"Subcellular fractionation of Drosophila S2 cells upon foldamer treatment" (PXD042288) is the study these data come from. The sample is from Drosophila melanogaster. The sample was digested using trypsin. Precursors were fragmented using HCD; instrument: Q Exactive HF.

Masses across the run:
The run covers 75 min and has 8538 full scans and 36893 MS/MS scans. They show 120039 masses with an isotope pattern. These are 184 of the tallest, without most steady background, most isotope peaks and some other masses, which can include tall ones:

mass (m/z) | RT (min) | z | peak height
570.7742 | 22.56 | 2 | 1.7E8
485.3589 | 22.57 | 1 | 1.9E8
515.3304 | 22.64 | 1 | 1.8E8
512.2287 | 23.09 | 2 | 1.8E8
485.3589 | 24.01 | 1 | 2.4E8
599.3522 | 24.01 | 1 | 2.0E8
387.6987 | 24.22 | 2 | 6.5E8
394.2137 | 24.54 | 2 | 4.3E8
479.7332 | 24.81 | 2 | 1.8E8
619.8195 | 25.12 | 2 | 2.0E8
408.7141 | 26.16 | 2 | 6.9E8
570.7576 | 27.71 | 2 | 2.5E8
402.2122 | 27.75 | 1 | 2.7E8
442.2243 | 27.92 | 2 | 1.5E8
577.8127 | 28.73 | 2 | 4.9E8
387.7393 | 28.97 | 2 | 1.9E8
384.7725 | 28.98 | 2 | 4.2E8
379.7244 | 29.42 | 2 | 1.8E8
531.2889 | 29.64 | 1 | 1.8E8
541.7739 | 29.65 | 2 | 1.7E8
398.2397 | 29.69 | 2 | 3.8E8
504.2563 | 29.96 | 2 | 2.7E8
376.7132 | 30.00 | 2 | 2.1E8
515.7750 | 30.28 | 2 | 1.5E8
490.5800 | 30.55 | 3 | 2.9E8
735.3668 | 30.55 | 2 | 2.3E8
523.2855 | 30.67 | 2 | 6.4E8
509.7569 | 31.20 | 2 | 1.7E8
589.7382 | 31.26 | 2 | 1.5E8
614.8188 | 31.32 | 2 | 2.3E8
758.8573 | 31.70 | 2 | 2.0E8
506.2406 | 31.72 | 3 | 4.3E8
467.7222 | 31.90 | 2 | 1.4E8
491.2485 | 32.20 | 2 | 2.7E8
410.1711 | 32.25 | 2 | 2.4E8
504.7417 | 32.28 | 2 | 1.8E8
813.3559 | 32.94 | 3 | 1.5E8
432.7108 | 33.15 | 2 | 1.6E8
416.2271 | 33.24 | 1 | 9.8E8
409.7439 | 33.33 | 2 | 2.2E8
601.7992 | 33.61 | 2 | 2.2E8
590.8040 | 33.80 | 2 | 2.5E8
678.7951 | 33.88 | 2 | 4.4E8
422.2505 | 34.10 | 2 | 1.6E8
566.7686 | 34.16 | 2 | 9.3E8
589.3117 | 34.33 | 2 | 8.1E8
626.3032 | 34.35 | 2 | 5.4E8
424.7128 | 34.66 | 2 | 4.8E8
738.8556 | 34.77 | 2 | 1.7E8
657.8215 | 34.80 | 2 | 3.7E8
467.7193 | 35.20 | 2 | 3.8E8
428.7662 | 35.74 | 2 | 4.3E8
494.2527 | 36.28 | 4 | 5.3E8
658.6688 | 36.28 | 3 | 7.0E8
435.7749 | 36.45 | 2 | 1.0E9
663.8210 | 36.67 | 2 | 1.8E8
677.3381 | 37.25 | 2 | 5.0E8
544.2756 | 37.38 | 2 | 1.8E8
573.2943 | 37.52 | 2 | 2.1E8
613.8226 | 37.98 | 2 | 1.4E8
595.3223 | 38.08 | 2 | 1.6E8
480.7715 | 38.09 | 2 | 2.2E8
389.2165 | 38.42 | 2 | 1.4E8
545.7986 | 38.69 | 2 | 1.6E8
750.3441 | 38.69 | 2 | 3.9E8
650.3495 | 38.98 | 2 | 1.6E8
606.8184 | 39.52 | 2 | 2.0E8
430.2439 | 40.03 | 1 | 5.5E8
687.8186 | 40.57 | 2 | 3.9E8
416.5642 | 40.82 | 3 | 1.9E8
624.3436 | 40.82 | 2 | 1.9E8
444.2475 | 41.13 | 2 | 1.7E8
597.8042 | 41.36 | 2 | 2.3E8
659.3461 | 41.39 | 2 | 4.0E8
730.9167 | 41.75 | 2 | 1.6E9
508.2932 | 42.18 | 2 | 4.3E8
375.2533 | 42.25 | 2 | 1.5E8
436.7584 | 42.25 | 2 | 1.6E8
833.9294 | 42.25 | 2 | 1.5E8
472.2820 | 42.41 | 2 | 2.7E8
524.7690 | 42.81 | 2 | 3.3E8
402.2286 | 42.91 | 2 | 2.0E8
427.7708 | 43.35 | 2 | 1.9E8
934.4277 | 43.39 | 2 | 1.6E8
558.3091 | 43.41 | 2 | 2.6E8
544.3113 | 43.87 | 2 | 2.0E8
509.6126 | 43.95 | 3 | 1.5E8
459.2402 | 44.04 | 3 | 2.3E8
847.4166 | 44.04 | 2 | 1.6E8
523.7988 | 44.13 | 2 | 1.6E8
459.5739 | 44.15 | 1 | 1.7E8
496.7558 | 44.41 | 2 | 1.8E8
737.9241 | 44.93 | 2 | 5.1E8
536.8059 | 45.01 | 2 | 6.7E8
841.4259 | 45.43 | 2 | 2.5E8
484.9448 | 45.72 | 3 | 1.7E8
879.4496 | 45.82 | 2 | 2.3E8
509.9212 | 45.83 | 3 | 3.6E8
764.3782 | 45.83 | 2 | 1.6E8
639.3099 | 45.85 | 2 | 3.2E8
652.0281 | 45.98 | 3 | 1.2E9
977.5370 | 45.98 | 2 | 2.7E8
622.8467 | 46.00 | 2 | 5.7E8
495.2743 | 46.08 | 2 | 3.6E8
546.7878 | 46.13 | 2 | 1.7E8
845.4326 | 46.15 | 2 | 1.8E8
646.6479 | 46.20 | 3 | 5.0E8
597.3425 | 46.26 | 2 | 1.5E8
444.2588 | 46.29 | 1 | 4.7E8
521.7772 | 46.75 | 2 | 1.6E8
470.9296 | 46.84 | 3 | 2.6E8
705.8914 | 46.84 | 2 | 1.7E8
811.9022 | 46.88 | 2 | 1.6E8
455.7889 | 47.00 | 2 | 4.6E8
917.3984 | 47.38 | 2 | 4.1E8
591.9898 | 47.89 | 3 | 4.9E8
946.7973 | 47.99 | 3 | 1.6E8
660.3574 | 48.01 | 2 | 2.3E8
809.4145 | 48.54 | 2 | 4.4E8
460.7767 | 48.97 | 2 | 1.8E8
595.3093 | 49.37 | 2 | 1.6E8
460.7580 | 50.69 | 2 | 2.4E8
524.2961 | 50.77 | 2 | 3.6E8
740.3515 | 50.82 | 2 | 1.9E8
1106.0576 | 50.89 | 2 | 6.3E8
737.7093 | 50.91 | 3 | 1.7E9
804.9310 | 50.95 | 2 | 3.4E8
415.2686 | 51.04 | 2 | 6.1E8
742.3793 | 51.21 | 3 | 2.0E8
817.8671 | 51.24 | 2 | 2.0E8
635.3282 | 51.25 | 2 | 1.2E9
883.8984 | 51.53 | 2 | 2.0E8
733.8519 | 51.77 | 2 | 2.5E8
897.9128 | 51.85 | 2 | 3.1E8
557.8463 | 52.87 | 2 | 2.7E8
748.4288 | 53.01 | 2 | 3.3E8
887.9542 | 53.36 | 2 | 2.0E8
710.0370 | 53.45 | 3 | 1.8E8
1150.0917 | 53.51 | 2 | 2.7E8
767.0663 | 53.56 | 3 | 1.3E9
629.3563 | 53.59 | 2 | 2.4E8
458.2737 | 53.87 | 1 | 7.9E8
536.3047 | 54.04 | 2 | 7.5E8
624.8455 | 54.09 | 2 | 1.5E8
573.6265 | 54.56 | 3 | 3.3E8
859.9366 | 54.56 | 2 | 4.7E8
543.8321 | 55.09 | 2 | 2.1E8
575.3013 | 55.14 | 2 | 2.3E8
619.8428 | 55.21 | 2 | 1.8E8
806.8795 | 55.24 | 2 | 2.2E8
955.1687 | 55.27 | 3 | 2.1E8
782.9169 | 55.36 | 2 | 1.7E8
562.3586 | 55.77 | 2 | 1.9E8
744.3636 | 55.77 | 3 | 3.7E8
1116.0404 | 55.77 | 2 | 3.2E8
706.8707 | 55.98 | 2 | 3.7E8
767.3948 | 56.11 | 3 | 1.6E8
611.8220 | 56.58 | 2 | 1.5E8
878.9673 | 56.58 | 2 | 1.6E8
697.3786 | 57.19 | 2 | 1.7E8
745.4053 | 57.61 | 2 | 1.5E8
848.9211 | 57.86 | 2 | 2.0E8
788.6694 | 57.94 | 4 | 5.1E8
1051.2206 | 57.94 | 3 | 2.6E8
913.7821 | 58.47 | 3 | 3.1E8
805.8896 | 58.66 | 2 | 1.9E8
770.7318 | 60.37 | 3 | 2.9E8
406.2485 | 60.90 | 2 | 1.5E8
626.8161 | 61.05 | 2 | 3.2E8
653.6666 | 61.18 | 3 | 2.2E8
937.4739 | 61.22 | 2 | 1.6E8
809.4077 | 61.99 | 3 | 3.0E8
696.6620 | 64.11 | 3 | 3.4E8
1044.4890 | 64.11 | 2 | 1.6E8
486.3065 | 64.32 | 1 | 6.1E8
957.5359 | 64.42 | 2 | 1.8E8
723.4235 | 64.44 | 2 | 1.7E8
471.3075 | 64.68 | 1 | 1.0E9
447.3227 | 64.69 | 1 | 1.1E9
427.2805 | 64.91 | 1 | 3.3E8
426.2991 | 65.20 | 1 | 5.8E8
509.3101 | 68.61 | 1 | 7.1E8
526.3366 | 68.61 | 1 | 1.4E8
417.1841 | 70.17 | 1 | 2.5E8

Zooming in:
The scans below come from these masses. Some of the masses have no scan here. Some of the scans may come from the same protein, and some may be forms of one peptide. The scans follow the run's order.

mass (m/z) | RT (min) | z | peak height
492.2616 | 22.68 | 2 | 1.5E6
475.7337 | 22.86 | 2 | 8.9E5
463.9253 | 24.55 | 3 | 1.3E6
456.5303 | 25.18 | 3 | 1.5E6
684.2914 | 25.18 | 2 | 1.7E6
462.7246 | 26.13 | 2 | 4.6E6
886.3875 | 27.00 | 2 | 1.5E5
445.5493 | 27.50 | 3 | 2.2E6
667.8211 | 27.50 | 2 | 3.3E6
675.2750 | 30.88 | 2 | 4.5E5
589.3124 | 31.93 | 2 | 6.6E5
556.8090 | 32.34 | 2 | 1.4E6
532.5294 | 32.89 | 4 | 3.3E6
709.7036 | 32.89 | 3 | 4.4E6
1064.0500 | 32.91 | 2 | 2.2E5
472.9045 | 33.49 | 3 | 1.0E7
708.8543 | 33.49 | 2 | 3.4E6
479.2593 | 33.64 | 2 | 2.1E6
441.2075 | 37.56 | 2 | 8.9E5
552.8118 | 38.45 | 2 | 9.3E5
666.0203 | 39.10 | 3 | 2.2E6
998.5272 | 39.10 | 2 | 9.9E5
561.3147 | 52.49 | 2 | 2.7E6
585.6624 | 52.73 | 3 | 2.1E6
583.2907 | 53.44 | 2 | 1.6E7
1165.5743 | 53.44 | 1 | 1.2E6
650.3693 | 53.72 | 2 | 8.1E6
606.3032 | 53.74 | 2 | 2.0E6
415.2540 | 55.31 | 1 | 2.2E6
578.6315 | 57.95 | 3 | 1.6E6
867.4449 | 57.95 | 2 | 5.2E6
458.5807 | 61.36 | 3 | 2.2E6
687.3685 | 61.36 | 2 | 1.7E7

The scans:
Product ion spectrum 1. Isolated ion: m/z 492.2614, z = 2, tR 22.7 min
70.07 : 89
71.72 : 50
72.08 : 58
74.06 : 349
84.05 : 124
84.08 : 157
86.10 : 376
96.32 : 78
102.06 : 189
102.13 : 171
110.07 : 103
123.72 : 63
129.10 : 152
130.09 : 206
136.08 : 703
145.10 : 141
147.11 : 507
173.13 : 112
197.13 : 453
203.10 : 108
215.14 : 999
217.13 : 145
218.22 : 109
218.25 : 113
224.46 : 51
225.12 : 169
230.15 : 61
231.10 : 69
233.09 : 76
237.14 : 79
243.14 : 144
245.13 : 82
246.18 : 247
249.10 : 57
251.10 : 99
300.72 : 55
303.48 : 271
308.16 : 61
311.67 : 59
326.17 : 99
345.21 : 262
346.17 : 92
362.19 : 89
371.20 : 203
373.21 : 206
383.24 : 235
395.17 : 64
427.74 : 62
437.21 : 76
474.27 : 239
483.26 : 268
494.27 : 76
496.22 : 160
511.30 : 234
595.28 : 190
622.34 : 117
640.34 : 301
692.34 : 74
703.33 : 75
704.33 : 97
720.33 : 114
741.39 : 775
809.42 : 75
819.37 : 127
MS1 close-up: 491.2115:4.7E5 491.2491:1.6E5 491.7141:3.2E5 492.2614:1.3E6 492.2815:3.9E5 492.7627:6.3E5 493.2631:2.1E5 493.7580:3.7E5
Likeliest peptide: ELTEQHVK, 99%
Protein: Cullin-4A (Cul4, Q5BI50)
Identified fragments: 147.11 = y1 +K; 246.18 = y2 +V; 383.24 = y3 +H; 511.30 = y4 +Q; 640.34 = y5 +E; 741.39 = y6 +T; 371.20 = y6 2+; 427.74 = y7 2+ +L; 243.14 = b2 +EL; 129.10 = y1-H2O; 130.09 = y1-NH3; 494.27 = y4-NH3; 622.34 = y5-H2O; 311.67 = y5-H2O 2+; 362.19 = y6-H2O 2+; 225.12 = b2-H2O; 326.17 = b3-H2O; 720.33 = b6-H2O; 102.06 = a1; 215.14 = a2; 483.26 = p-H2O 2+; 203.10 = int(TE-CO); 231.10 = int(TE); 237.14 = int(HV); 496.22 = int(TEQH); 72.08 = V immonium; 74.06 = T immonium; 84.05 = E-H2O immonium; 84.08 = K-NH3 immonium; 86.10 = L/I immonium; 110.07 = H immonium

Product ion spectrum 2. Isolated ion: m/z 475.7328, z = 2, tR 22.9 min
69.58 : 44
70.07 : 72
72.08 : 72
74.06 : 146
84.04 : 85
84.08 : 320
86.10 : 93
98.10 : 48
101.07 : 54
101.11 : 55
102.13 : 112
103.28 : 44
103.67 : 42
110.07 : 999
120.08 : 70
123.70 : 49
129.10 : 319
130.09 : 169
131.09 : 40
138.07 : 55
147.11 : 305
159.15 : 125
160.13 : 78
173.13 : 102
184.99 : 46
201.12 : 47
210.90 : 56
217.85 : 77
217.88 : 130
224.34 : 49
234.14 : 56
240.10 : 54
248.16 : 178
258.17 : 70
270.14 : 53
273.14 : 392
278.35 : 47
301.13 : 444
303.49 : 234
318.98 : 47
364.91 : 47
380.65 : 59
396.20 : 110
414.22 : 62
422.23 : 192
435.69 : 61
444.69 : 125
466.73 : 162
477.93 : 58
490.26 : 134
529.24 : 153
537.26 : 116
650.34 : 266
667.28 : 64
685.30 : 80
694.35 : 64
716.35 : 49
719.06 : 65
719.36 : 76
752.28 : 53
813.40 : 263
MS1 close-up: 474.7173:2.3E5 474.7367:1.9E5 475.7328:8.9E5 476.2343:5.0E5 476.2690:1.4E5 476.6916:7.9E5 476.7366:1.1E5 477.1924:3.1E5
Likeliest peptide: HYLDSSTK, 99%
Protein: Cullin-4A (Cul4, Q5BI50)
Identified fragments: 147.11 = y1 +K; 248.16 = y2 +T; 422.23 = y4 +SS; 537.26 = y5 +D; 650.34 = y6 +L; 813.40 = y7 +Y; 301.13 = b2 +HY; 414.22 = b3 +L; 529.24 = b4 +D; 129.10 = y1-H2O; 130.09 = y1-NH3; 396.20 = b3-H2O; 685.30 = b6-H2O; 273.14 = a2; 466.73 = p-H2O 2+; 74.06 = T immonium; 84.08 = K-NH3 immonium; 86.10 = L/I immonium; 101.11 = K immonium; 110.07 = H immonium

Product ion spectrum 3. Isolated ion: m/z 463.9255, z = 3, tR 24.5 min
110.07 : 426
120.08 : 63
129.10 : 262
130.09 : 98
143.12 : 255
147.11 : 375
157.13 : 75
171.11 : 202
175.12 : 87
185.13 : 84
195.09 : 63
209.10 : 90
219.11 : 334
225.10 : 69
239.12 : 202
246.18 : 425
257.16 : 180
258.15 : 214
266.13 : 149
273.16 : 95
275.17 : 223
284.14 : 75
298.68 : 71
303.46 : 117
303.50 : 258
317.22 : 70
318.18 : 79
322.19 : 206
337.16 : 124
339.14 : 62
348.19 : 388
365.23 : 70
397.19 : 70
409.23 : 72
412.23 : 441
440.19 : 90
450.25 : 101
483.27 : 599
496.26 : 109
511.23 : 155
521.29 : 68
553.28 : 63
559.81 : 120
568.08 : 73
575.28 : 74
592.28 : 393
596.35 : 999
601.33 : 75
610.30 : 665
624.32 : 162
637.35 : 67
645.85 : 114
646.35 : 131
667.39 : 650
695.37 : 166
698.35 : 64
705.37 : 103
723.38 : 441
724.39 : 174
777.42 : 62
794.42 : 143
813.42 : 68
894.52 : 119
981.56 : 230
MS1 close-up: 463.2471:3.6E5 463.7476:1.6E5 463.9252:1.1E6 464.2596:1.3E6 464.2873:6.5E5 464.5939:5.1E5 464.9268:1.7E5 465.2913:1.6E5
Likeliest peptide: unknown

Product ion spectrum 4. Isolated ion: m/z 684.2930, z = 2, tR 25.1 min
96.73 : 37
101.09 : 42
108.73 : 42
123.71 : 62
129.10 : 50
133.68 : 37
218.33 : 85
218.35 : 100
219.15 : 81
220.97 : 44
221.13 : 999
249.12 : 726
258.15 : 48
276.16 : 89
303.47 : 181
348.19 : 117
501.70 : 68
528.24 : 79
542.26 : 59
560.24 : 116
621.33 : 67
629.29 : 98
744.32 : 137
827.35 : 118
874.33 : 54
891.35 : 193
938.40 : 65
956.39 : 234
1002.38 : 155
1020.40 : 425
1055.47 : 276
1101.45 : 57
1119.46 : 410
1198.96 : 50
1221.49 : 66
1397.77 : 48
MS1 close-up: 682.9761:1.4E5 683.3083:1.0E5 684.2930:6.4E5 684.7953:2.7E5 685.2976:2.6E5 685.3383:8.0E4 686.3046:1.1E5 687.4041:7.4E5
Likeliest peptide: TFVEM[Oxidation]DSHEEK, 99%
Protein: Coatomer subunit delta (deltaCOP, Q9W555)
Identified fragments: 276.16 = y2 +EK; 542.26 = y4 +HE; 629.29 = y5 +S; 744.32 = y6 +D; 891.35 = y7 +M[Oxidation]; 1020.40 = y8 +E; 1119.46 = y9 +V; 560.24 = y9 2+; 249.12 = b2 +TF; 348.19 = b3 +V; 1221.49 = b10; 129.10 = y1-H2O; 258.15 = y2-H2O; 827.35 = y7-CH4SO; 874.33 = y7-NH3; 1002.38 = y8-H2O; 501.70 = y8-H2O 2+; 1055.47 = y9-CH4SO; 1101.45 = y9-H2O; 528.24 = y9-CH4SO 2+; 221.13 = a2

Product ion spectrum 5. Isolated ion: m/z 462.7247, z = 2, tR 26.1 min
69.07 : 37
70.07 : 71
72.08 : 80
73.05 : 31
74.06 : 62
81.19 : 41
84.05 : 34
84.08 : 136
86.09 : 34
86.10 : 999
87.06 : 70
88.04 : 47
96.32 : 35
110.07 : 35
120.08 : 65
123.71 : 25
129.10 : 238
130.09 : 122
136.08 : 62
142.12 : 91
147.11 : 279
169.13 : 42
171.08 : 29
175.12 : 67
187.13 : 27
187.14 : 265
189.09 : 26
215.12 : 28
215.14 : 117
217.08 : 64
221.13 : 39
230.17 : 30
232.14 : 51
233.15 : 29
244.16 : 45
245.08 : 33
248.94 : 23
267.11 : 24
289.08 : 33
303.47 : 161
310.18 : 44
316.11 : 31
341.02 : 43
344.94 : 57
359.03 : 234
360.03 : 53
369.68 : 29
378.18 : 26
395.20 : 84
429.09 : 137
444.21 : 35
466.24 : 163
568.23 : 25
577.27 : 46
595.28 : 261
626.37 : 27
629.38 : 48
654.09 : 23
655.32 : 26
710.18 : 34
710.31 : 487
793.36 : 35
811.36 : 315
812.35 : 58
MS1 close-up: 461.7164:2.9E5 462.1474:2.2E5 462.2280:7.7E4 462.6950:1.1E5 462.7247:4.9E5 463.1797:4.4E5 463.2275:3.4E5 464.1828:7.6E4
Likeliest peptide: ITDEAYGR, 99%
Protein: Coatomer subunit delta (deltaCOP, Q9W555)
Identified fragments: 175.12 = y1 +R; 232.14 = y2 +G; 395.20 = y3 +Y; 466.24 = y4 +A; 595.28 = y5 +E; 710.31 = y6 +D; 811.36 = y7 +T; 215.14 = b2 +IT; 215.12 = y2-NH3; 378.18 = y3-NH3; 577.27 = y5-H2O; 793.36 = y7-H2O; 187.14 = a2; 189.09 = int(TD-CO); 217.08 = int(TD); 245.08 = int(DE); 316.11 = int(DEA); 74.06 = T immonium; 84.05 = E-H2O immonium; 86.10 = L/I immonium; 88.04 = D immonium; 136.08 = Y immonium

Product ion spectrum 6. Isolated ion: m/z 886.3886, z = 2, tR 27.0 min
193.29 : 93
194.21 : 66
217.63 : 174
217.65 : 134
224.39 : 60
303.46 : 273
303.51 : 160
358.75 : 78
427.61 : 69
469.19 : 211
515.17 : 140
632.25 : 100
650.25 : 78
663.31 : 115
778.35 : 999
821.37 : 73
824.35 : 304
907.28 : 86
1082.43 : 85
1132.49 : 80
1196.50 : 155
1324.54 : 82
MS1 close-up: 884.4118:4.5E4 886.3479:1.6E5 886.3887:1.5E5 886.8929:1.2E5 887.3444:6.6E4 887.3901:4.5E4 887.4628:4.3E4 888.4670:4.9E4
Likeliest peptide: SAFAAQNM[Oxidation]NSASTNGER, 90%
Protein: Cullin-4A (Cul4, Q5BI50)
Identified fragments: 663.31 = y6; 821.37 = y8 +SA; 1324.54 = y12; 1196.50 = b12

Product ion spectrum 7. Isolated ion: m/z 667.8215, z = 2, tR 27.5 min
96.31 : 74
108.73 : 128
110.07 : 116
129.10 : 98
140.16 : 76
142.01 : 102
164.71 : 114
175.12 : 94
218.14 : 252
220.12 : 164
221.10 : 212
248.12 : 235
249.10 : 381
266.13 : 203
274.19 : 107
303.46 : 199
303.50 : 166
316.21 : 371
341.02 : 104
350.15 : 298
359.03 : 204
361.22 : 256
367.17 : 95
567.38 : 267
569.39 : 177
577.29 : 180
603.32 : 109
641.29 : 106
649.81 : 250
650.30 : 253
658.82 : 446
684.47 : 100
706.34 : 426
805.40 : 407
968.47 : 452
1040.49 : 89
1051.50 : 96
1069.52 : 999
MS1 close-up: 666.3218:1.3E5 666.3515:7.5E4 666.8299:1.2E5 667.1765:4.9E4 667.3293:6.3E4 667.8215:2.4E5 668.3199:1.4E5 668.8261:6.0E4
Likeliest peptide: QHTYVETDSVR, 99%
Protein: Coatomer subunit delta (deltaCOP, Q9W555)
Identified fragments: 175.12 = y1 +R; 274.19 = y2 +V; 361.22 = y3 +S; 577.29 = y5 +TD; 706.34 = y6 +E; 805.40 = y7 +V; 968.47 = y8 +Y; 1069.52 = y9 +T; 266.13 = b2 +QH; 367.17 = b3 +T; 1051.50 = y9-H2O; 248.12 = b2-H2O; 249.10 = b2-NH3; 350.15 = b3-NH3; 658.82 = p-H2O 2+; 110.07 = H immonium

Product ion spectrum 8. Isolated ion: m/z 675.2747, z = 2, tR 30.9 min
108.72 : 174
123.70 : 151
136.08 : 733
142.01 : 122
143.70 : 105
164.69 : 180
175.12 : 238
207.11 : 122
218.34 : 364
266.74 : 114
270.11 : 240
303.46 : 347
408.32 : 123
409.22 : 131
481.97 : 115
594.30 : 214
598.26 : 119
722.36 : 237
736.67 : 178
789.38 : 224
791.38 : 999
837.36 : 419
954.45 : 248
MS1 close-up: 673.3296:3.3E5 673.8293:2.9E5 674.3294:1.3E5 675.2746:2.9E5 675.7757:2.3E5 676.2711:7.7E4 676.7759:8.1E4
Likeliest peptide: no confident match

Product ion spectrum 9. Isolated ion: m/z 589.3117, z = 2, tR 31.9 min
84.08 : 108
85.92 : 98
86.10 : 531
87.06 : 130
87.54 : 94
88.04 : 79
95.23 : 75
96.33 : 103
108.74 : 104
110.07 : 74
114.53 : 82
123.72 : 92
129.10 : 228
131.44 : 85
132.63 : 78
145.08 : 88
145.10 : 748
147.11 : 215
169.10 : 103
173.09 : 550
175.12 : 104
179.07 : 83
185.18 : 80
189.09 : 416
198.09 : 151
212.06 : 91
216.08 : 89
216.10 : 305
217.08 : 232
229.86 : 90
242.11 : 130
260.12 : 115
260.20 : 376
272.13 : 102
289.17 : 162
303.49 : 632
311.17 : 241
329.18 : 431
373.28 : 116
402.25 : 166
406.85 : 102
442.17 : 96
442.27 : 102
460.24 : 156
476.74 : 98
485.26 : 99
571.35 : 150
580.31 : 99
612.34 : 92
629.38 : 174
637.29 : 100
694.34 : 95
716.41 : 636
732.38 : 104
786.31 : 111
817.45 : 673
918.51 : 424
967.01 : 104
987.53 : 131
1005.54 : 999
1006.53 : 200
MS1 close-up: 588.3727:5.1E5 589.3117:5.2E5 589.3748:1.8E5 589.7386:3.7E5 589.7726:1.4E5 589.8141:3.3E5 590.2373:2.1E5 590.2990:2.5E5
Likeliest peptide: TASTTSNLLNR, 99%
Protein: Cullin-4A (Cul4, Q5BI50)
Identified fragments: 175.12 = y1 +R; 289.17 = y2 +N; 402.25 = y3 +L; 629.38 = y5 +NL; 716.41 = y6 +S; 817.45 = y7 +T; 918.51 = y8 +T; 1005.54 = y9 +S; 173.09 = b2 +TA; 260.12 = b3 +S; 612.34 = y5-NH3; 987.53 = y9-H2O; 242.11 = b3-H2O; 145.10 = a2; 580.31 = p-H2O 2+; 189.09 = int(ST); 86.10 = L/I immonium; 87.06 = N immonium

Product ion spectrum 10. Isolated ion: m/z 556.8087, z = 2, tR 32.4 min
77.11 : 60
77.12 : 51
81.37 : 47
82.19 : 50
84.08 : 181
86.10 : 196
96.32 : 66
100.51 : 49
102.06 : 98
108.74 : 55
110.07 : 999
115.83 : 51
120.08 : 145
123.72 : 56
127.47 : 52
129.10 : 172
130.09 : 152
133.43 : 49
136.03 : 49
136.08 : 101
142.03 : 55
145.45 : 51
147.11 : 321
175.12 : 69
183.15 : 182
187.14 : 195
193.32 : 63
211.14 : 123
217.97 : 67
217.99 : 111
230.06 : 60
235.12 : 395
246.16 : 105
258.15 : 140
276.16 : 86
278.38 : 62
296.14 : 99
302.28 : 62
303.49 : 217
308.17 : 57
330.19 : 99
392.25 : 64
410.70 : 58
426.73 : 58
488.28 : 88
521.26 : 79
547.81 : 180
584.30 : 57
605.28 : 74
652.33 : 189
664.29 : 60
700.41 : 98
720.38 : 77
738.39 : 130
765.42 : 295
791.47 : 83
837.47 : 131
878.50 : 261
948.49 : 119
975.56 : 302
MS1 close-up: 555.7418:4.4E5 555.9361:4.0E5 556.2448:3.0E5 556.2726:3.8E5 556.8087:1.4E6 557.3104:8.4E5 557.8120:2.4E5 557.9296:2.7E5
Likeliest peptide: HPLIYNVEK, 99%
Protein: Cullin-4A (Cul4, Q5BI50)
Identified fragments: 147.11 = y1 +K; 276.16 = y2 +E; 652.33 = y5 +YNV; 765.42 = y6 +I; 878.50 = y7 +L; 975.56 = y8 +P; 488.28 = y8 2+; 235.12 = b2 +HP; 738.39 = b6; 837.47 = b7 +V; 129.10 = y1-H2O; 130.09 = y1-NH3; 258.15 = y2-H2O; 330.19 = b3-H2O; 720.38 = b6-H2O; 948.49 = b8-H2O; 547.81 = p-H2O 2+; 183.15 = int(PL-CO); 211.14 = int(PL); 700.41 = int(PLIYNV); 84.08 = K-NH3 immonium; 86.10 = L/I immonium; 102.06 = E immonium; 110.07 = H immonium; 136.08 = Y immonium

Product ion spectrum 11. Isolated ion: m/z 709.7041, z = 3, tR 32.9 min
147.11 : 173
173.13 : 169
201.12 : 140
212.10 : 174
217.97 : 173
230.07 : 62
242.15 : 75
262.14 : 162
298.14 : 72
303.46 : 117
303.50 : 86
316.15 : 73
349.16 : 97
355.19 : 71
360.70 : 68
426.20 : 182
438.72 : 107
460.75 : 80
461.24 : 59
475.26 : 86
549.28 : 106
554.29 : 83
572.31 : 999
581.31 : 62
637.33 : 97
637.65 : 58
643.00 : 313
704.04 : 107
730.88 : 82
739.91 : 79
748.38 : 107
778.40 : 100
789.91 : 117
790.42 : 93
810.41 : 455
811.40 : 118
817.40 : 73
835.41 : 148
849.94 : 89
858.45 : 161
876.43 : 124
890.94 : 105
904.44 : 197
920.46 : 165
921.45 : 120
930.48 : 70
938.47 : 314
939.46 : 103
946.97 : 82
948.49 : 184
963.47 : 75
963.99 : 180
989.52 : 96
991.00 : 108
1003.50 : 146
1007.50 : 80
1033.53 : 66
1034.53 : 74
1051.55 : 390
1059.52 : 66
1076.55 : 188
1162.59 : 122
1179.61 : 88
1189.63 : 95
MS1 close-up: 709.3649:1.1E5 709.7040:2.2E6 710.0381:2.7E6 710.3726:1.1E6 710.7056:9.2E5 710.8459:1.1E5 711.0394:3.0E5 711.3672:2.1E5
Likeliest peptide: LSPNHTQGLQLQTHPNVDK, 99%
Protein: Coatomer subunit delta (deltaCOP, Q9W555)
Identified fragments: 147.11 = y1 +K; 262.14 = y2 +D; 475.26 = y4 +NV; 572.31 = y5 +P; 355.19 = y6 2+ +H; 810.41 = y7 +T; 938.47 = y8 +Q; 1051.55 = y9 +L; 1179.61 = y10 +Q; 789.91 = y14 2+; 858.45 = y15 2+ +H; 963.99 = y17 2+ +PN; 643.00 = y17 3+; 1007.50 = y18 2+ +S; 201.12 = b2 +LS; 549.28 = b5 +PNH; 778.40 = b7 +TQ; 835.41 = b8 +G; 948.49 = b9 +L; 1076.55 = b10 +Q; 1189.63 = b11 +L; 991.00 = b18 2+; 554.29 = y5-H2O; 920.46 = y8-H2O; 921.45 = y8-NH3; 1033.53 = y9-H2O; 1034.53 = y9-NH3; 1162.59 = y10-NH3; 581.31 = y10-H2O 2+; 730.88 = y13-NH3 2+; 849.94 = y15-NH3 2+; 817.40 = b8-H2O; 930.48 = b9-H2O; 1059.52 = b10-NH3; 173.13 = a2; 704.04 = p-NH3 3+; 212.10 = int(PN); 242.15 = int(LQ); 349.16 = int(PNH); 426.20 = int(PNVD)

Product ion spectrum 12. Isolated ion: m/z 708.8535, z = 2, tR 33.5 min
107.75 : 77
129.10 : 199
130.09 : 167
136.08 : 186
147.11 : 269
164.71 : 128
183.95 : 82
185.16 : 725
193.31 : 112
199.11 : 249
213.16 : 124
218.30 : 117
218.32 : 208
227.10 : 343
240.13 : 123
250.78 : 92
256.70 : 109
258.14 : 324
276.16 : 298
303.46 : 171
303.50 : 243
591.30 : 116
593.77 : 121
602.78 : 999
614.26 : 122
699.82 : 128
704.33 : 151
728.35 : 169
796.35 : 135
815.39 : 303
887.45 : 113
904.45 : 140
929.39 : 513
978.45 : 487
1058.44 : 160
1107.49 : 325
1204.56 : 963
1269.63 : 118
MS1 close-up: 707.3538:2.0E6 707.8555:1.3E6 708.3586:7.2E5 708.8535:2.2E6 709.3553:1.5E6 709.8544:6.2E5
Likeliest peptide: VIPEYSHSLDEK, 99%
Protein: Coatomer subunit delta (deltaCOP, Q9W555)
Identified fragments: 147.11 = y1 +K; 276.16 = y2 +E; 591.30 = y5 +SLD; 728.35 = y6 +H; 815.39 = y7 +S; 978.45 = y8 +Y; 1107.49 = y9 +E; 1204.56 = y10 +P; 602.78 = y10 2+; 213.16 = b2 +VI; 129.10 = y1-H2O; 130.09 = y1-NH3; 258.14 = y2-H2O; 593.77 = y10-H2O 2+; 185.16 = a2; 199.11 = int(PE-CO); 227.10 = int(PE); 614.26 = int(PEYSH); 136.08 = Y immonium

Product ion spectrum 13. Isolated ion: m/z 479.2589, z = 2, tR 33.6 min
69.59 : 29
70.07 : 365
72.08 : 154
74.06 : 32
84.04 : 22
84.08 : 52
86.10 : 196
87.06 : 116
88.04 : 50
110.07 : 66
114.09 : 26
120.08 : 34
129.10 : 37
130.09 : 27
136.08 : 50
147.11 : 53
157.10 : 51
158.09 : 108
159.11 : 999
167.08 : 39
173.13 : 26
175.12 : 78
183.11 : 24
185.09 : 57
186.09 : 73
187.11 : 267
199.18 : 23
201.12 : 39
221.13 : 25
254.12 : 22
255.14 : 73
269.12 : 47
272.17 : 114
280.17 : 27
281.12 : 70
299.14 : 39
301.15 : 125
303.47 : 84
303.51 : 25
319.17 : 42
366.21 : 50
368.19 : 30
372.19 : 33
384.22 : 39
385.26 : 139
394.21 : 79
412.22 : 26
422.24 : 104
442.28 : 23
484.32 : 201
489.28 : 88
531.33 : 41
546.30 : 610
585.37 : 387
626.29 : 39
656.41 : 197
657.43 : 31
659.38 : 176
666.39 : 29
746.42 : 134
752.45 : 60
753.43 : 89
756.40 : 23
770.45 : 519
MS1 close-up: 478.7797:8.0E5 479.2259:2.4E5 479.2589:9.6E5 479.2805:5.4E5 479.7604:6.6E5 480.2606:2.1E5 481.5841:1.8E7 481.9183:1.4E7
Likeliest peptide: GGPSLGGIGSR, 99%
Protein: Coatomer subunit delta (deltaCOP, Q9W555)
Identified fragments: 175.12 = y1 +R; 319.17 = y3 +GS; 489.28 = y5 +GI; 546.30 = y6 +G; 659.38 = y7 +L; 746.42 = y8 +S; 422.24 = y9 2+ +P; 299.14 = b4; 412.22 = b5 +L; 158.09 = y1-NH3; 281.12 = b4-H2O; 394.21 = b5-H2O; 87.06 = a2; 384.22 = a5; 70.07 = P immonium; 86.10 = L/I immonium
Looks chimeric with: SVNATVLPR, charge 2, m/z 478.78; its peaks: 187.11 = b2; 272.17 = y2; 301.15 = b3; 372.19 = b4; 385.26 = y3; 484.32 = y4; 585.37 = y5; 656.41 = y6; 770.45 = y7

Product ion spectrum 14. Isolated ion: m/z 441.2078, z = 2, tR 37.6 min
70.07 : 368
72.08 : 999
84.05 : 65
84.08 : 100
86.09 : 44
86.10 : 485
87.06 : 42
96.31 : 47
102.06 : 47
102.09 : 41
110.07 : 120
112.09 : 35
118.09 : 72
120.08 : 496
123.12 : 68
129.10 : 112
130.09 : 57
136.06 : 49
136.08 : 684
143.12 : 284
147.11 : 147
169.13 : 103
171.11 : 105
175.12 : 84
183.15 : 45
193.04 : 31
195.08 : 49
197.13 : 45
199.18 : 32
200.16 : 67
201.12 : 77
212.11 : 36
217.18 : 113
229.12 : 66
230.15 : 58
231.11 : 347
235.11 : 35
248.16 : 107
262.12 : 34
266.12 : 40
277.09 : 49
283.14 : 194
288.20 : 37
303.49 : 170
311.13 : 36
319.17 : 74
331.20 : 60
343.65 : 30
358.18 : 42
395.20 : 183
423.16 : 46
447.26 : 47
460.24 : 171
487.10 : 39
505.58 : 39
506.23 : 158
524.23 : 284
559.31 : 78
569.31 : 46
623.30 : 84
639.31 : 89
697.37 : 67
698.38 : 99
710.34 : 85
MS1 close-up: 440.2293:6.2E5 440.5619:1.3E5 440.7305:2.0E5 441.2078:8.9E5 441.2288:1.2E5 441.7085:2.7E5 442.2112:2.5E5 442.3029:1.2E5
Likeliest peptide: [Gln->pyro-Glu]-QFVEM[Oxidation]TK, 99%
Protein: Coatomer subunit delta (deltaCOP, Q9W555)
Identified fragments: 147.11 = y1 +K; 248.16 = y2 +T; 395.20 = y3 +M[Oxidation]; 524.23 = y4 +E; 623.30 = y5 +V; 358.18 = b3 +[Gln->pyro-Glu]-QFV; 129.10 = y1-H2O; 130.09 = y1-NH3; 230.15 = y2-H2O; 331.20 = y3-CH4SO; 460.24 = y4-CH4SO; 506.23 = y4-H2O; 559.31 = y5-CH4SO; 84.05 = a1; 231.11 = a2; 72.08 = V immonium; 84.08 = K-NH3 immonium; 102.06 = E immonium; 120.08 = F immonium

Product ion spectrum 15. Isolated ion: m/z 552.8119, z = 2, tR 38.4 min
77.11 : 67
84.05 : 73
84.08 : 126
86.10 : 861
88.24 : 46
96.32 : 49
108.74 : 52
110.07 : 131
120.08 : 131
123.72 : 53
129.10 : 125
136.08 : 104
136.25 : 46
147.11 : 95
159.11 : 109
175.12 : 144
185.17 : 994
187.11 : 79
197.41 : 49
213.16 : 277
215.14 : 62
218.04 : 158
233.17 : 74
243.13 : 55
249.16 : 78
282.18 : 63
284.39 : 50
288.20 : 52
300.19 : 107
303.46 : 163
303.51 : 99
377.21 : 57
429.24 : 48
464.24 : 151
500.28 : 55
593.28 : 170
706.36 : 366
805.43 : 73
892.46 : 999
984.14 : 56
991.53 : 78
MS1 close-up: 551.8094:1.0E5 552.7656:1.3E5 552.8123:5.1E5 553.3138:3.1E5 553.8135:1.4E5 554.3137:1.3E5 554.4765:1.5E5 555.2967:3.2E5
Likeliest peptide: LVSVLESTEK, 99%
Protein: E3 ubiquitin-protein ligase Ufd4 (Ufd4, Q9VL06)
Identified fragments: 147.11 = y1 +K; 377.21 = y3 +TE; 464.24 = y4 +S; 593.28 = y5 +E; 706.36 = y6 +L; 805.43 = y7 +V; 892.46 = y8 +S; 991.53 = y9 +V; 213.16 = b2 +LV; 300.19 = b3 +S; 129.10 = y1-H2O; 282.18 = b3-H2O; 185.17 = a2; 159.11 = int(VS-CO); 187.11 = int(VS); 215.14 = int(LE-CO); 243.13 = int(LE); 429.24 = int(SVLE); 84.05 = E-H2O immonium; 84.08 = K-NH3 immonium; 86.10 = L/I immonium

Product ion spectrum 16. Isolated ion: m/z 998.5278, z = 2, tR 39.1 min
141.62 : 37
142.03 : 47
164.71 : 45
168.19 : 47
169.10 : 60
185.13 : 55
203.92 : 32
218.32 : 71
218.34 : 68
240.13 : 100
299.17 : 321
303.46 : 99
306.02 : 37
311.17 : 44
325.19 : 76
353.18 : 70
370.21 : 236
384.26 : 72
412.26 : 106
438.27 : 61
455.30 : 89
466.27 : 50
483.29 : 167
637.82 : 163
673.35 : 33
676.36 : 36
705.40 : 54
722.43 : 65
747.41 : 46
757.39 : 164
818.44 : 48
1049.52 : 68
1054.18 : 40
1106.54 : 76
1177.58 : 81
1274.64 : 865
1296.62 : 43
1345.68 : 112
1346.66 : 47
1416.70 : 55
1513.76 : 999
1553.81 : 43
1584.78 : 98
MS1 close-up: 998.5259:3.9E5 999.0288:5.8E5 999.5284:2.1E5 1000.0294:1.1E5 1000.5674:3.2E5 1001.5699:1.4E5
Likeliest peptide: IANLAPAAPAGGSSAAASASAAAK, 99%
Protein: Coatomer subunit delta (deltaCOP, Q9W555)
Identified fragments: 676.36 = y8; 747.41 = y9 +A; 818.44 = y10 +A; 1049.52 = y13 +GSS; 1106.54 = y14 +G; 1177.58 = y15 +A; 1274.64 = y16 +P; 637.82 = y16 2+; 1345.68 = y17 +A; 673.35 = y17 2+; 1416.70 = y18 +A; 1513.76 = y19 +P; 757.39 = y19 2+; 1584.78 = y20 +A; 185.13 = b2 +IA; 299.17 = b3 +N; 412.26 = b4 +L; 483.29 = b5 +A; 722.43 = b8 +PAA; 466.27 = b5-NH3; 705.40 = b8-NH3; 384.26 = a4; 455.30 = a5; 169.10 = int(AP); 240.13 = int(APA); 311.17 = int(APAA); 370.21 = int(ANLA)

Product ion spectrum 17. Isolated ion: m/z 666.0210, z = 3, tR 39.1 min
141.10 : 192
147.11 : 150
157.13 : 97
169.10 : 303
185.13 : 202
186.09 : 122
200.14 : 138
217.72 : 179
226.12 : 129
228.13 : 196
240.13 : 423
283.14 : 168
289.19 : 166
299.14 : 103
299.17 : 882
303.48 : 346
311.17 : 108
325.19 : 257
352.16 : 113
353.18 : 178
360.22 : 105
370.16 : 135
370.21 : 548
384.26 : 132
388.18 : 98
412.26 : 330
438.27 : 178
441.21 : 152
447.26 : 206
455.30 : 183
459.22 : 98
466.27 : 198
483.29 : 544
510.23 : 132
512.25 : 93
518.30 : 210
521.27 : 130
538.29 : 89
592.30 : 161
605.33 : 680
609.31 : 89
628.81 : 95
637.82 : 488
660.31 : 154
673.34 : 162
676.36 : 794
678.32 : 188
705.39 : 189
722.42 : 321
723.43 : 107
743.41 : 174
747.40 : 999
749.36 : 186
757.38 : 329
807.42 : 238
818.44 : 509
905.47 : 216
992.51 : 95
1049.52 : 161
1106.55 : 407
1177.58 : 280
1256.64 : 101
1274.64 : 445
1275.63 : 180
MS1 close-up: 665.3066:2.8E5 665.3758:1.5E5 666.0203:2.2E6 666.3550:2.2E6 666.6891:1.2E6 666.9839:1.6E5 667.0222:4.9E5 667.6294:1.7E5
Same neutral mass as scan 16, at another charge and at about the same time. Recurring here: that scan's y10, y13, y14, y15, y16, y16 2+, y17 2+ and y19 2+.
Likeliest peptide: IANLAPAAPAGGSSAAASASAAAK, 99%
Protein: Coatomer subunit delta (deltaCOP, Q9W555)
Identified fragments: 147.11 = y1 +K; 289.19 = y3 +AA; 360.22 = y4 +A; 447.26 = y5 +S; 518.30 = y6 +A; 605.33 = y7 +S; 676.36 = y8 +A; 747.40 = y9 +A; 818.44 = y10 +A; 905.47 = y11 +S; 992.51 = y12 +S; 1049.52 = y13 +G; 1106.55 = y14 +G; 1177.58 = y15 +A; 1274.64 = y16 +P; 637.82 = y16 2+; 673.34 = y17 2+ +A; 757.38 = y19 2+ +PA; 185.13 = b2 +IA; 299.17 = b3 +N; 412.26 = b4 +L; 483.29 = b5 +A; 722.42 = b8 +PAA; 200.14 = y2-H2O; 1256.64 = y16-H2O; 628.81 = y16-H2O 2+; 466.27 = b5-NH3; 705.39 = b8-NH3; 157.13 = a2; 384.26 = a4; 455.30 = a5; 141.10 = int(AP-CO); 169.10 = int(AP); 186.09 = int(AN); 226.12 = int(PAG); 228.13 = int(NL); 240.13 = int(APA); 283.14 = int(PAGG); 311.17 = int(APAA)

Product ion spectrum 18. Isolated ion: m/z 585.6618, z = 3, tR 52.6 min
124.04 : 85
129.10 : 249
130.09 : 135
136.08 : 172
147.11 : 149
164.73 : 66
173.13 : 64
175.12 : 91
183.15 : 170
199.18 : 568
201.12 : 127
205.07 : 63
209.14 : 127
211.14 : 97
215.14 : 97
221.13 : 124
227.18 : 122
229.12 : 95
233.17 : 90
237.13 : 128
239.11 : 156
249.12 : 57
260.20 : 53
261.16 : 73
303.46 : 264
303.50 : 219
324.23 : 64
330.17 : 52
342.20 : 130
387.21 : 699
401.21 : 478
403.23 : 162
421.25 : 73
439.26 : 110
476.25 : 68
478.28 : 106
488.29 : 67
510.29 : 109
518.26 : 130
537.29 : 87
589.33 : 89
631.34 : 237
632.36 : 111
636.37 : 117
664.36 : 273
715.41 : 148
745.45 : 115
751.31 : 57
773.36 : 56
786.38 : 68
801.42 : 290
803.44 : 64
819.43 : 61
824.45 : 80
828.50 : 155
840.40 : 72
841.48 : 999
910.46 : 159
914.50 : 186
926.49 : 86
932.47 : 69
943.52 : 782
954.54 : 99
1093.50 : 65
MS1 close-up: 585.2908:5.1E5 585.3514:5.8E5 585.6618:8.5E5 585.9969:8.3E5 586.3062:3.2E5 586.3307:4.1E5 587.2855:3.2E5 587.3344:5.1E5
Likeliest peptide: HVLQWHIPIIDAANK, 99%
Protein: Coatomer subunit delta (deltaCOP, Q9W555)
Identified fragments: 147.11 = y1 +K; 261.16 = y2 +N; 403.23 = y4 +AA; 518.26 = y5 +D; 631.34 = y6 +I; 841.48 = y8 +PI; 421.25 = y8 2+; 237.13 = b2 +HV; 478.28 = b4 +LQ; 664.36 = b5 +W; 801.42 = b6 +H; 401.21 = b6 2+; 914.50 = b7 +I; 129.10 = y1-H2O; 130.09 = y1-NH3; 824.45 = y8-NH3; 209.14 = a2; 636.37 = a5; 324.23 = int(IPI); 342.20 = int(IID); 439.26 = int(PIID); 510.29 = int(PIIDA)

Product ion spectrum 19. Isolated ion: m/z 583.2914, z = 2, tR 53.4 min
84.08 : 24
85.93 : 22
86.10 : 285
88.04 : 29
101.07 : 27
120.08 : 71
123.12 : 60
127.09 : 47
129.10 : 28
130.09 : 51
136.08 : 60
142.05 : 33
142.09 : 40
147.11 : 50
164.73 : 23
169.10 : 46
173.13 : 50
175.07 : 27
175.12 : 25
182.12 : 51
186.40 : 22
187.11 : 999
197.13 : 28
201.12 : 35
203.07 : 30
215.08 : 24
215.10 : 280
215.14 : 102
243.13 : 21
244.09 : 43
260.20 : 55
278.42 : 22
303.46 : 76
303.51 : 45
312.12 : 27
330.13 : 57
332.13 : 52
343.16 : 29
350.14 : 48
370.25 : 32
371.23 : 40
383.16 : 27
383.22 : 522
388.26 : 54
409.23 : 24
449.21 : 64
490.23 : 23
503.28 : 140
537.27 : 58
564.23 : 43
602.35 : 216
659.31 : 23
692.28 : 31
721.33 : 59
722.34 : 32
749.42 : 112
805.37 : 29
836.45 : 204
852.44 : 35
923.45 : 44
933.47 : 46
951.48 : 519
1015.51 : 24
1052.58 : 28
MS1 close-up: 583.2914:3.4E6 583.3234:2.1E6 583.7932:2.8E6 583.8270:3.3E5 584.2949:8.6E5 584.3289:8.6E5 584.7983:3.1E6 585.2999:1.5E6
Likeliest peptide: DVDSFVDQLK, 99%
Protein: Coatomer subunit delta (deltaCOP, Q9W555)
Identified fragments: 147.11 = y1 +K; 260.20 = y2 +L; 388.26 = y3 +Q; 503.28 = y4 +D; 602.35 = y5 +V; 749.42 = y6 +F; 836.45 = y7 +S; 951.48 = y8 +D; 215.10 = b2 +DV; 330.13 = b3 +D; 564.23 = b5 +SF; 129.10 = y1-H2O; 130.09 = y1-NH3; 370.25 = y3-H2O; 371.23 = y3-NH3; 933.47 = y8-H2O; 312.12 = b3-H2O; 88.04 = a1; 187.11 = a2; 175.07 = int(DS-CO); 203.07 = int(DS); 244.09 = int(DQ); 332.13 = int(DSF-H2O); 350.14 = int(DSF); 449.21 = int(VDSF); 84.08 = K-NH3 immonium; 86.10 = L/I immonium; 101.07 = Q immonium; 120.08 = F immonium

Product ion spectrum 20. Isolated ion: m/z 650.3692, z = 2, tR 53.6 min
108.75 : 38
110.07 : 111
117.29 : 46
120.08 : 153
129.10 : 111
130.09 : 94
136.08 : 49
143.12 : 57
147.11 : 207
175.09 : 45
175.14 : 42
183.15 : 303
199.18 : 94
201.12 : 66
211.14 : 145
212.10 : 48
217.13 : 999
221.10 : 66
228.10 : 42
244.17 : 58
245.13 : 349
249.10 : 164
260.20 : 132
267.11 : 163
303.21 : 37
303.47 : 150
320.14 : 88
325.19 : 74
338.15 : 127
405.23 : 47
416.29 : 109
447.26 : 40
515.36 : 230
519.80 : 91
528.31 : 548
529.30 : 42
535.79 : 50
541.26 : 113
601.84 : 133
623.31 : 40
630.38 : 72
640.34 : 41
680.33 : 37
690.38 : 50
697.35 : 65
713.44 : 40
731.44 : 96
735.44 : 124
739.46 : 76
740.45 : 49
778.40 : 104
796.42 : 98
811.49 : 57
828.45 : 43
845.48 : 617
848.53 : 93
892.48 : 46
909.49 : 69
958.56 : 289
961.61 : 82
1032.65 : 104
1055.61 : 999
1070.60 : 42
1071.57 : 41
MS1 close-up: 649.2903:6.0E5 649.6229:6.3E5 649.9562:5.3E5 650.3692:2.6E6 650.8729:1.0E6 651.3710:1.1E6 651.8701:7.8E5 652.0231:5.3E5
Likeliest peptide: PFPLNTDVGVLK, 99%
Protein: Coatomer subunit delta (deltaCOP, Q9W555)
Identified fragments: 147.11 = y1 +K; 260.20 = y2 +L; 416.29 = y4 +GV; 515.36 = y5 +V; 630.38 = y6 +D; 731.44 = y7 +T; 845.48 = y8 +N; 958.56 = y9 +L; 1055.61 = y10 +P; 528.31 = y10 2+; 601.84 = y11 2+ +F; 245.13 = b2 +PF; 129.10 = y1-H2O; 130.09 = y1-NH3; 828.45 = y8-NH3; 519.80 = y10-NH3 2+; 217.13 = a2; 183.15 = int(PL-CO); 211.14 = int(PL); 325.19 = int(PLN); 541.26 = int(PLNTD); 640.34 = int(PLNTDV); 120.08 = F immonium

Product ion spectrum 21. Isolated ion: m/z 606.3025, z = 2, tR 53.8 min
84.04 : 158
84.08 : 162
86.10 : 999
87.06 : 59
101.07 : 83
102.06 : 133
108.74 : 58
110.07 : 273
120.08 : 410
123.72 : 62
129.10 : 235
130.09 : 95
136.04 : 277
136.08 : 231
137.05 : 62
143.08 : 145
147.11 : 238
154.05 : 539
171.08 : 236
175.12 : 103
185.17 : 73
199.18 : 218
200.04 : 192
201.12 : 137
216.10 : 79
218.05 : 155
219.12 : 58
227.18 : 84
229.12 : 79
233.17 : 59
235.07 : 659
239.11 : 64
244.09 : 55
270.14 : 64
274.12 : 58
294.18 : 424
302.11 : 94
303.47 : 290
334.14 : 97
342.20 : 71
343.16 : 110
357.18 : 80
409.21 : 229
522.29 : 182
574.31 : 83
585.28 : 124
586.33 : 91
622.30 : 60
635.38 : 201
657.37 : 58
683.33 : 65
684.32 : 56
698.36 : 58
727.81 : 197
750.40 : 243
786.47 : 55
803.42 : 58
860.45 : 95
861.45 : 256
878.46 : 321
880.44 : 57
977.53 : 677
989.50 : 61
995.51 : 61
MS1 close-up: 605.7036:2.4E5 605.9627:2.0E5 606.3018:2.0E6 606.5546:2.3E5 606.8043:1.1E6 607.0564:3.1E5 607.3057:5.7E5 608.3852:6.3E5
Likeliest peptide: SM[Oxidation]VQDLLDFK, 99%
Protein: Cullin-4A (Cul4, Q5BI50)
Identified fragments: 147.11 = y1 +K; 294.18 = y2 +F; 409.21 = y3 +D; 522.29 = y4 +L; 635.38 = y5 +L; 750.40 = y6 +D; 878.46 = y7 +Q; 977.53 = y8 +V; 235.07 = b2 +SM[Oxidation]; 334.14 = b3 +V; 129.10 = y1-H2O; 130.09 = y1-NH3; 860.45 = y7-H2O; 861.45 = y7-NH3; 171.08 = b2-CH4SO; 270.14 = b3-CH4SO; 574.31 = p-CH4SO 2+; 199.18 = int(LL-CO); 201.12 = int(DL-CO); 216.10 = int(QD-CO); 227.18 = int(LL); 229.12 = int(DL); 244.09 = int(QD); 342.20 = int(DLL); 343.16 = int(VQD); 357.18 = int(QDL); 84.04 = Q-NH3 immonium; 84.08 = K-NH3 immonium; 86.10 = L/I immonium; 101.07 = Q immonium; 120.08 = F immonium

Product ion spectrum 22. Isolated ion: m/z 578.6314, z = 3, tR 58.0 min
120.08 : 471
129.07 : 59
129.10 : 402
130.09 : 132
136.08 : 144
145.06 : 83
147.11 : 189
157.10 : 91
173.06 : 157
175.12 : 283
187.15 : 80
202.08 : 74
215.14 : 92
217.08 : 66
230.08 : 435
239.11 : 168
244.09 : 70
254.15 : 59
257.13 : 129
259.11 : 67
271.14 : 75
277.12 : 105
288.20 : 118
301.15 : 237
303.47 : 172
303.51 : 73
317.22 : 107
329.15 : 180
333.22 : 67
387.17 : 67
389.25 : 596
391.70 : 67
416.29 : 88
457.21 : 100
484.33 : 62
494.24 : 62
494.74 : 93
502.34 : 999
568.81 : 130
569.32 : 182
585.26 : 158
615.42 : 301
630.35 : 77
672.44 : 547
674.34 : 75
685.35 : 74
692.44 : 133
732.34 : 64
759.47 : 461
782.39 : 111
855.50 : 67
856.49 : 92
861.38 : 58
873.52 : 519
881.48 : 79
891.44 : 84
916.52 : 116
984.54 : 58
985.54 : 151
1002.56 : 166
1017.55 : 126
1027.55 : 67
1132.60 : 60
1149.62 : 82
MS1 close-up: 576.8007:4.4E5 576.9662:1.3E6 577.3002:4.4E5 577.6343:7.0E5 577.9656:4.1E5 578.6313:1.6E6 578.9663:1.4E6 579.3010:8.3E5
Likeliest peptide: DGGVQQFENSGLLTLR, 99%
Protein: Coatomer subunit delta (deltaCOP, Q9W555)
Identified fragments: 175.12 = y1 +R; 288.20 = y2 +L; 389.25 = y3 +T; 502.34 = y4 +L; 615.42 = y5 +L; 672.44 = y6 +G; 759.47 = y7 +S; 873.52 = y8 +N; 1002.56 = y9 +E; 1149.62 = y10 +F; 173.06 = b2 +DG; 230.08 = b3 +G; 329.15 = b4 +V; 457.21 = b5 +Q; 585.26 = b6 +Q; 732.34 = b7 +F; 861.38 = b8 +E; 484.33 = y4-H2O; 855.50 = y8-H2O; 856.49 = y8-NH3; 984.54 = y9-H2O; 985.54 = y9-NH3; 1132.60 = y10-NH3; 630.35 = y11-H2O 2+; 145.06 = a2; 202.08 = a3; 301.15 = a4; 129.10 = int(GV-CO); 157.10 = int(GV); 187.15 = int(LT-CO); 215.14 = int(LT); 244.09 = int(EN); 257.13 = int(QQ); 259.11 = int(FE-H2O); 277.12 = int(FE); 120.08 = F immonium

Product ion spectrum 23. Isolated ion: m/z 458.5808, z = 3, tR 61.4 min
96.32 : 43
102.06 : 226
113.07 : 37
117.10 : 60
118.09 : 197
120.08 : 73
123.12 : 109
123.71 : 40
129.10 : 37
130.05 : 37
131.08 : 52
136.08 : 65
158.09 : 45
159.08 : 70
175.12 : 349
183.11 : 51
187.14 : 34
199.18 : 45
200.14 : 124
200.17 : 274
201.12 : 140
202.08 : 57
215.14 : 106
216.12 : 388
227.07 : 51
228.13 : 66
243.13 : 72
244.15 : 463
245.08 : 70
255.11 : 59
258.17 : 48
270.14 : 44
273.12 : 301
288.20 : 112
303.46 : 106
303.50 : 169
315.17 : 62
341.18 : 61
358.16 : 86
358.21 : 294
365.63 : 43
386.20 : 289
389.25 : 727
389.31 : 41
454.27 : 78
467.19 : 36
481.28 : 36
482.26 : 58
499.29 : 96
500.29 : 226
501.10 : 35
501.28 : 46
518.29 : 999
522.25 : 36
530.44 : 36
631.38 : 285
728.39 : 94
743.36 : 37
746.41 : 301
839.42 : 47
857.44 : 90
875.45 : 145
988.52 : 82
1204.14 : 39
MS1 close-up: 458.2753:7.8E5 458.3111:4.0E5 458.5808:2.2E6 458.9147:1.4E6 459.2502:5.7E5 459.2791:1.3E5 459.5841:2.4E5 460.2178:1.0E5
Likeliest peptide: ASNILEDLETLR, 99%
Protein: Coatomer subunit delta (deltaCOP, Q9W555)
Identified fragments: 175.12 = y1 +R; 288.20 = y2 +L; 389.25 = y3 +T; 518.29 = y4 +E; 631.38 = y5 +L; 746.41 = y6 +D; 875.45 = y7 +E; 988.52 = y8 +L; 159.08 = b2 +AS; 273.12 = b3 +N; 386.20 = b4 +I; 499.29 = b5 +L; 743.36 = b7 +ED; 158.09 = y1-NH3; 500.29 = y4-H2O; 728.39 = y6-H2O; 857.44 = y7-H2O; 255.11 = b3-H2O; 481.28 = b5-H2O; 482.26 = b5-NH3; 839.42 = b8-NH3; 131.08 = a2; 358.21 = a4; 187.14 = int(TL-CO); 200.14 = int(NI-CO); 202.08 = int(SN); 215.14 = int(TL); 227.07 = int(ED-H2O); 228.13 = int(NI); 243.13 = int(LE); 245.08 = int(ED); 315.17 = int(SNI); 358.16 = int(LED); 102.06 = E immonium

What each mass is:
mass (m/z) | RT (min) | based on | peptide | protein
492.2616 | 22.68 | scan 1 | ELTEQHVK | Cul4
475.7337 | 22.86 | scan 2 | HYLDSSTK | Cul4
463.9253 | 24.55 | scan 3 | no label | -
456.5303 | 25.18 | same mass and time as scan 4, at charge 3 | TFVEM[Oxidation]DSHEEK | deltaCOP
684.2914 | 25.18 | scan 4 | TFVEM[Oxidation]DSHEEK | deltaCOP
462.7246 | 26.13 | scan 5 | ITDEAYGR | deltaCOP
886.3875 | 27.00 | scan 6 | SAFAAQNM[Oxidation]NSASTNGER | Cul4
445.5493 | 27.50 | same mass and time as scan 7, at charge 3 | QHTYVETDSVR | deltaCOP
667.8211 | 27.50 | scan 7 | QHTYVETDSVR | deltaCOP
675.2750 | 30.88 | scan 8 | no label | -
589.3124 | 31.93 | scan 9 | TASTTSNLLNR | Cul4
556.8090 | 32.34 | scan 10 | HPLIYNVEK | Cul4
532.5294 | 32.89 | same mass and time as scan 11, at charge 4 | LSPNHTQGLQLQTHPNVDK | deltaCOP
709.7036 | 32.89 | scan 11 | LSPNHTQGLQLQTHPNVDK | deltaCOP
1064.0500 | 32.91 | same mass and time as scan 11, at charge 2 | LSPNHTQGLQLQTHPNVDK | deltaCOP
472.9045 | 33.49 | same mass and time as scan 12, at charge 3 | VIPEYSHSLDEK | deltaCOP
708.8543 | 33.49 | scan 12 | VIPEYSHSLDEK | deltaCOP
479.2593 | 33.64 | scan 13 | GGPSLGGIGSR | deltaCOP
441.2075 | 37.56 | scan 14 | [Gln->pyro-Glu]-QFVEM[Oxidation]TK | deltaCOP
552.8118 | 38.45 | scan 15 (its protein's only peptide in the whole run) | LVSVLESTEK | Ufd4 (rests on one peptide)
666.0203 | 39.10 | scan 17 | IANLAPAAPAGGSSAAASASAAAK | deltaCOP
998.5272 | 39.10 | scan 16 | IANLAPAAPAGGSSAAASASAAAK | deltaCOP
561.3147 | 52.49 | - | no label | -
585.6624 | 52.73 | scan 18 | HVLQWHIPIIDAANK | deltaCOP
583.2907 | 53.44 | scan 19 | DVDSFVDQLK | deltaCOP
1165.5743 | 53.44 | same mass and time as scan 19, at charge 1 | DVDSFVDQLK | deltaCOP
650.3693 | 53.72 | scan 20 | PFPLNTDVGVLK | deltaCOP
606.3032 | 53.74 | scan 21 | SM[Oxidation]VQDLLDFK | Cul4
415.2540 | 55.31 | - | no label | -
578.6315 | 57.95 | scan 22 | DGGVQQFENSGLLTLR | deltaCOP
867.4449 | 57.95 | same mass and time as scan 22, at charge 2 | DGGVQQFENSGLLTLR | deltaCOP
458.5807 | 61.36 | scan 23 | ASNILEDLETLR | deltaCOP
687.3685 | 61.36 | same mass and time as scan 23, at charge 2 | ASNILEDLETLR | deltaCOP

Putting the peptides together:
- Scans 1, 2, 6, 9, 10 and 21: 6 peptides of Cullin-4A (Cul4, Q5BI50). These scans cover residues 45-61, 77-87, 167-174, 337-353 and 421-430 of its 821 residues.
- Scans 4, 5, 7, 11, 12, 13, 14, 16, 17, 18, 19, 20, 22 and 23: 13 peptides of Coatomer subunit delta (deltaCOP, Q9W555). These scans cover residues 20-26, 45-55, 73-84, 89-100, 132-142, 177-187, 244-253, 259-282, 309-332, 337-355, 372-383 and 456-470 of its 532 residues.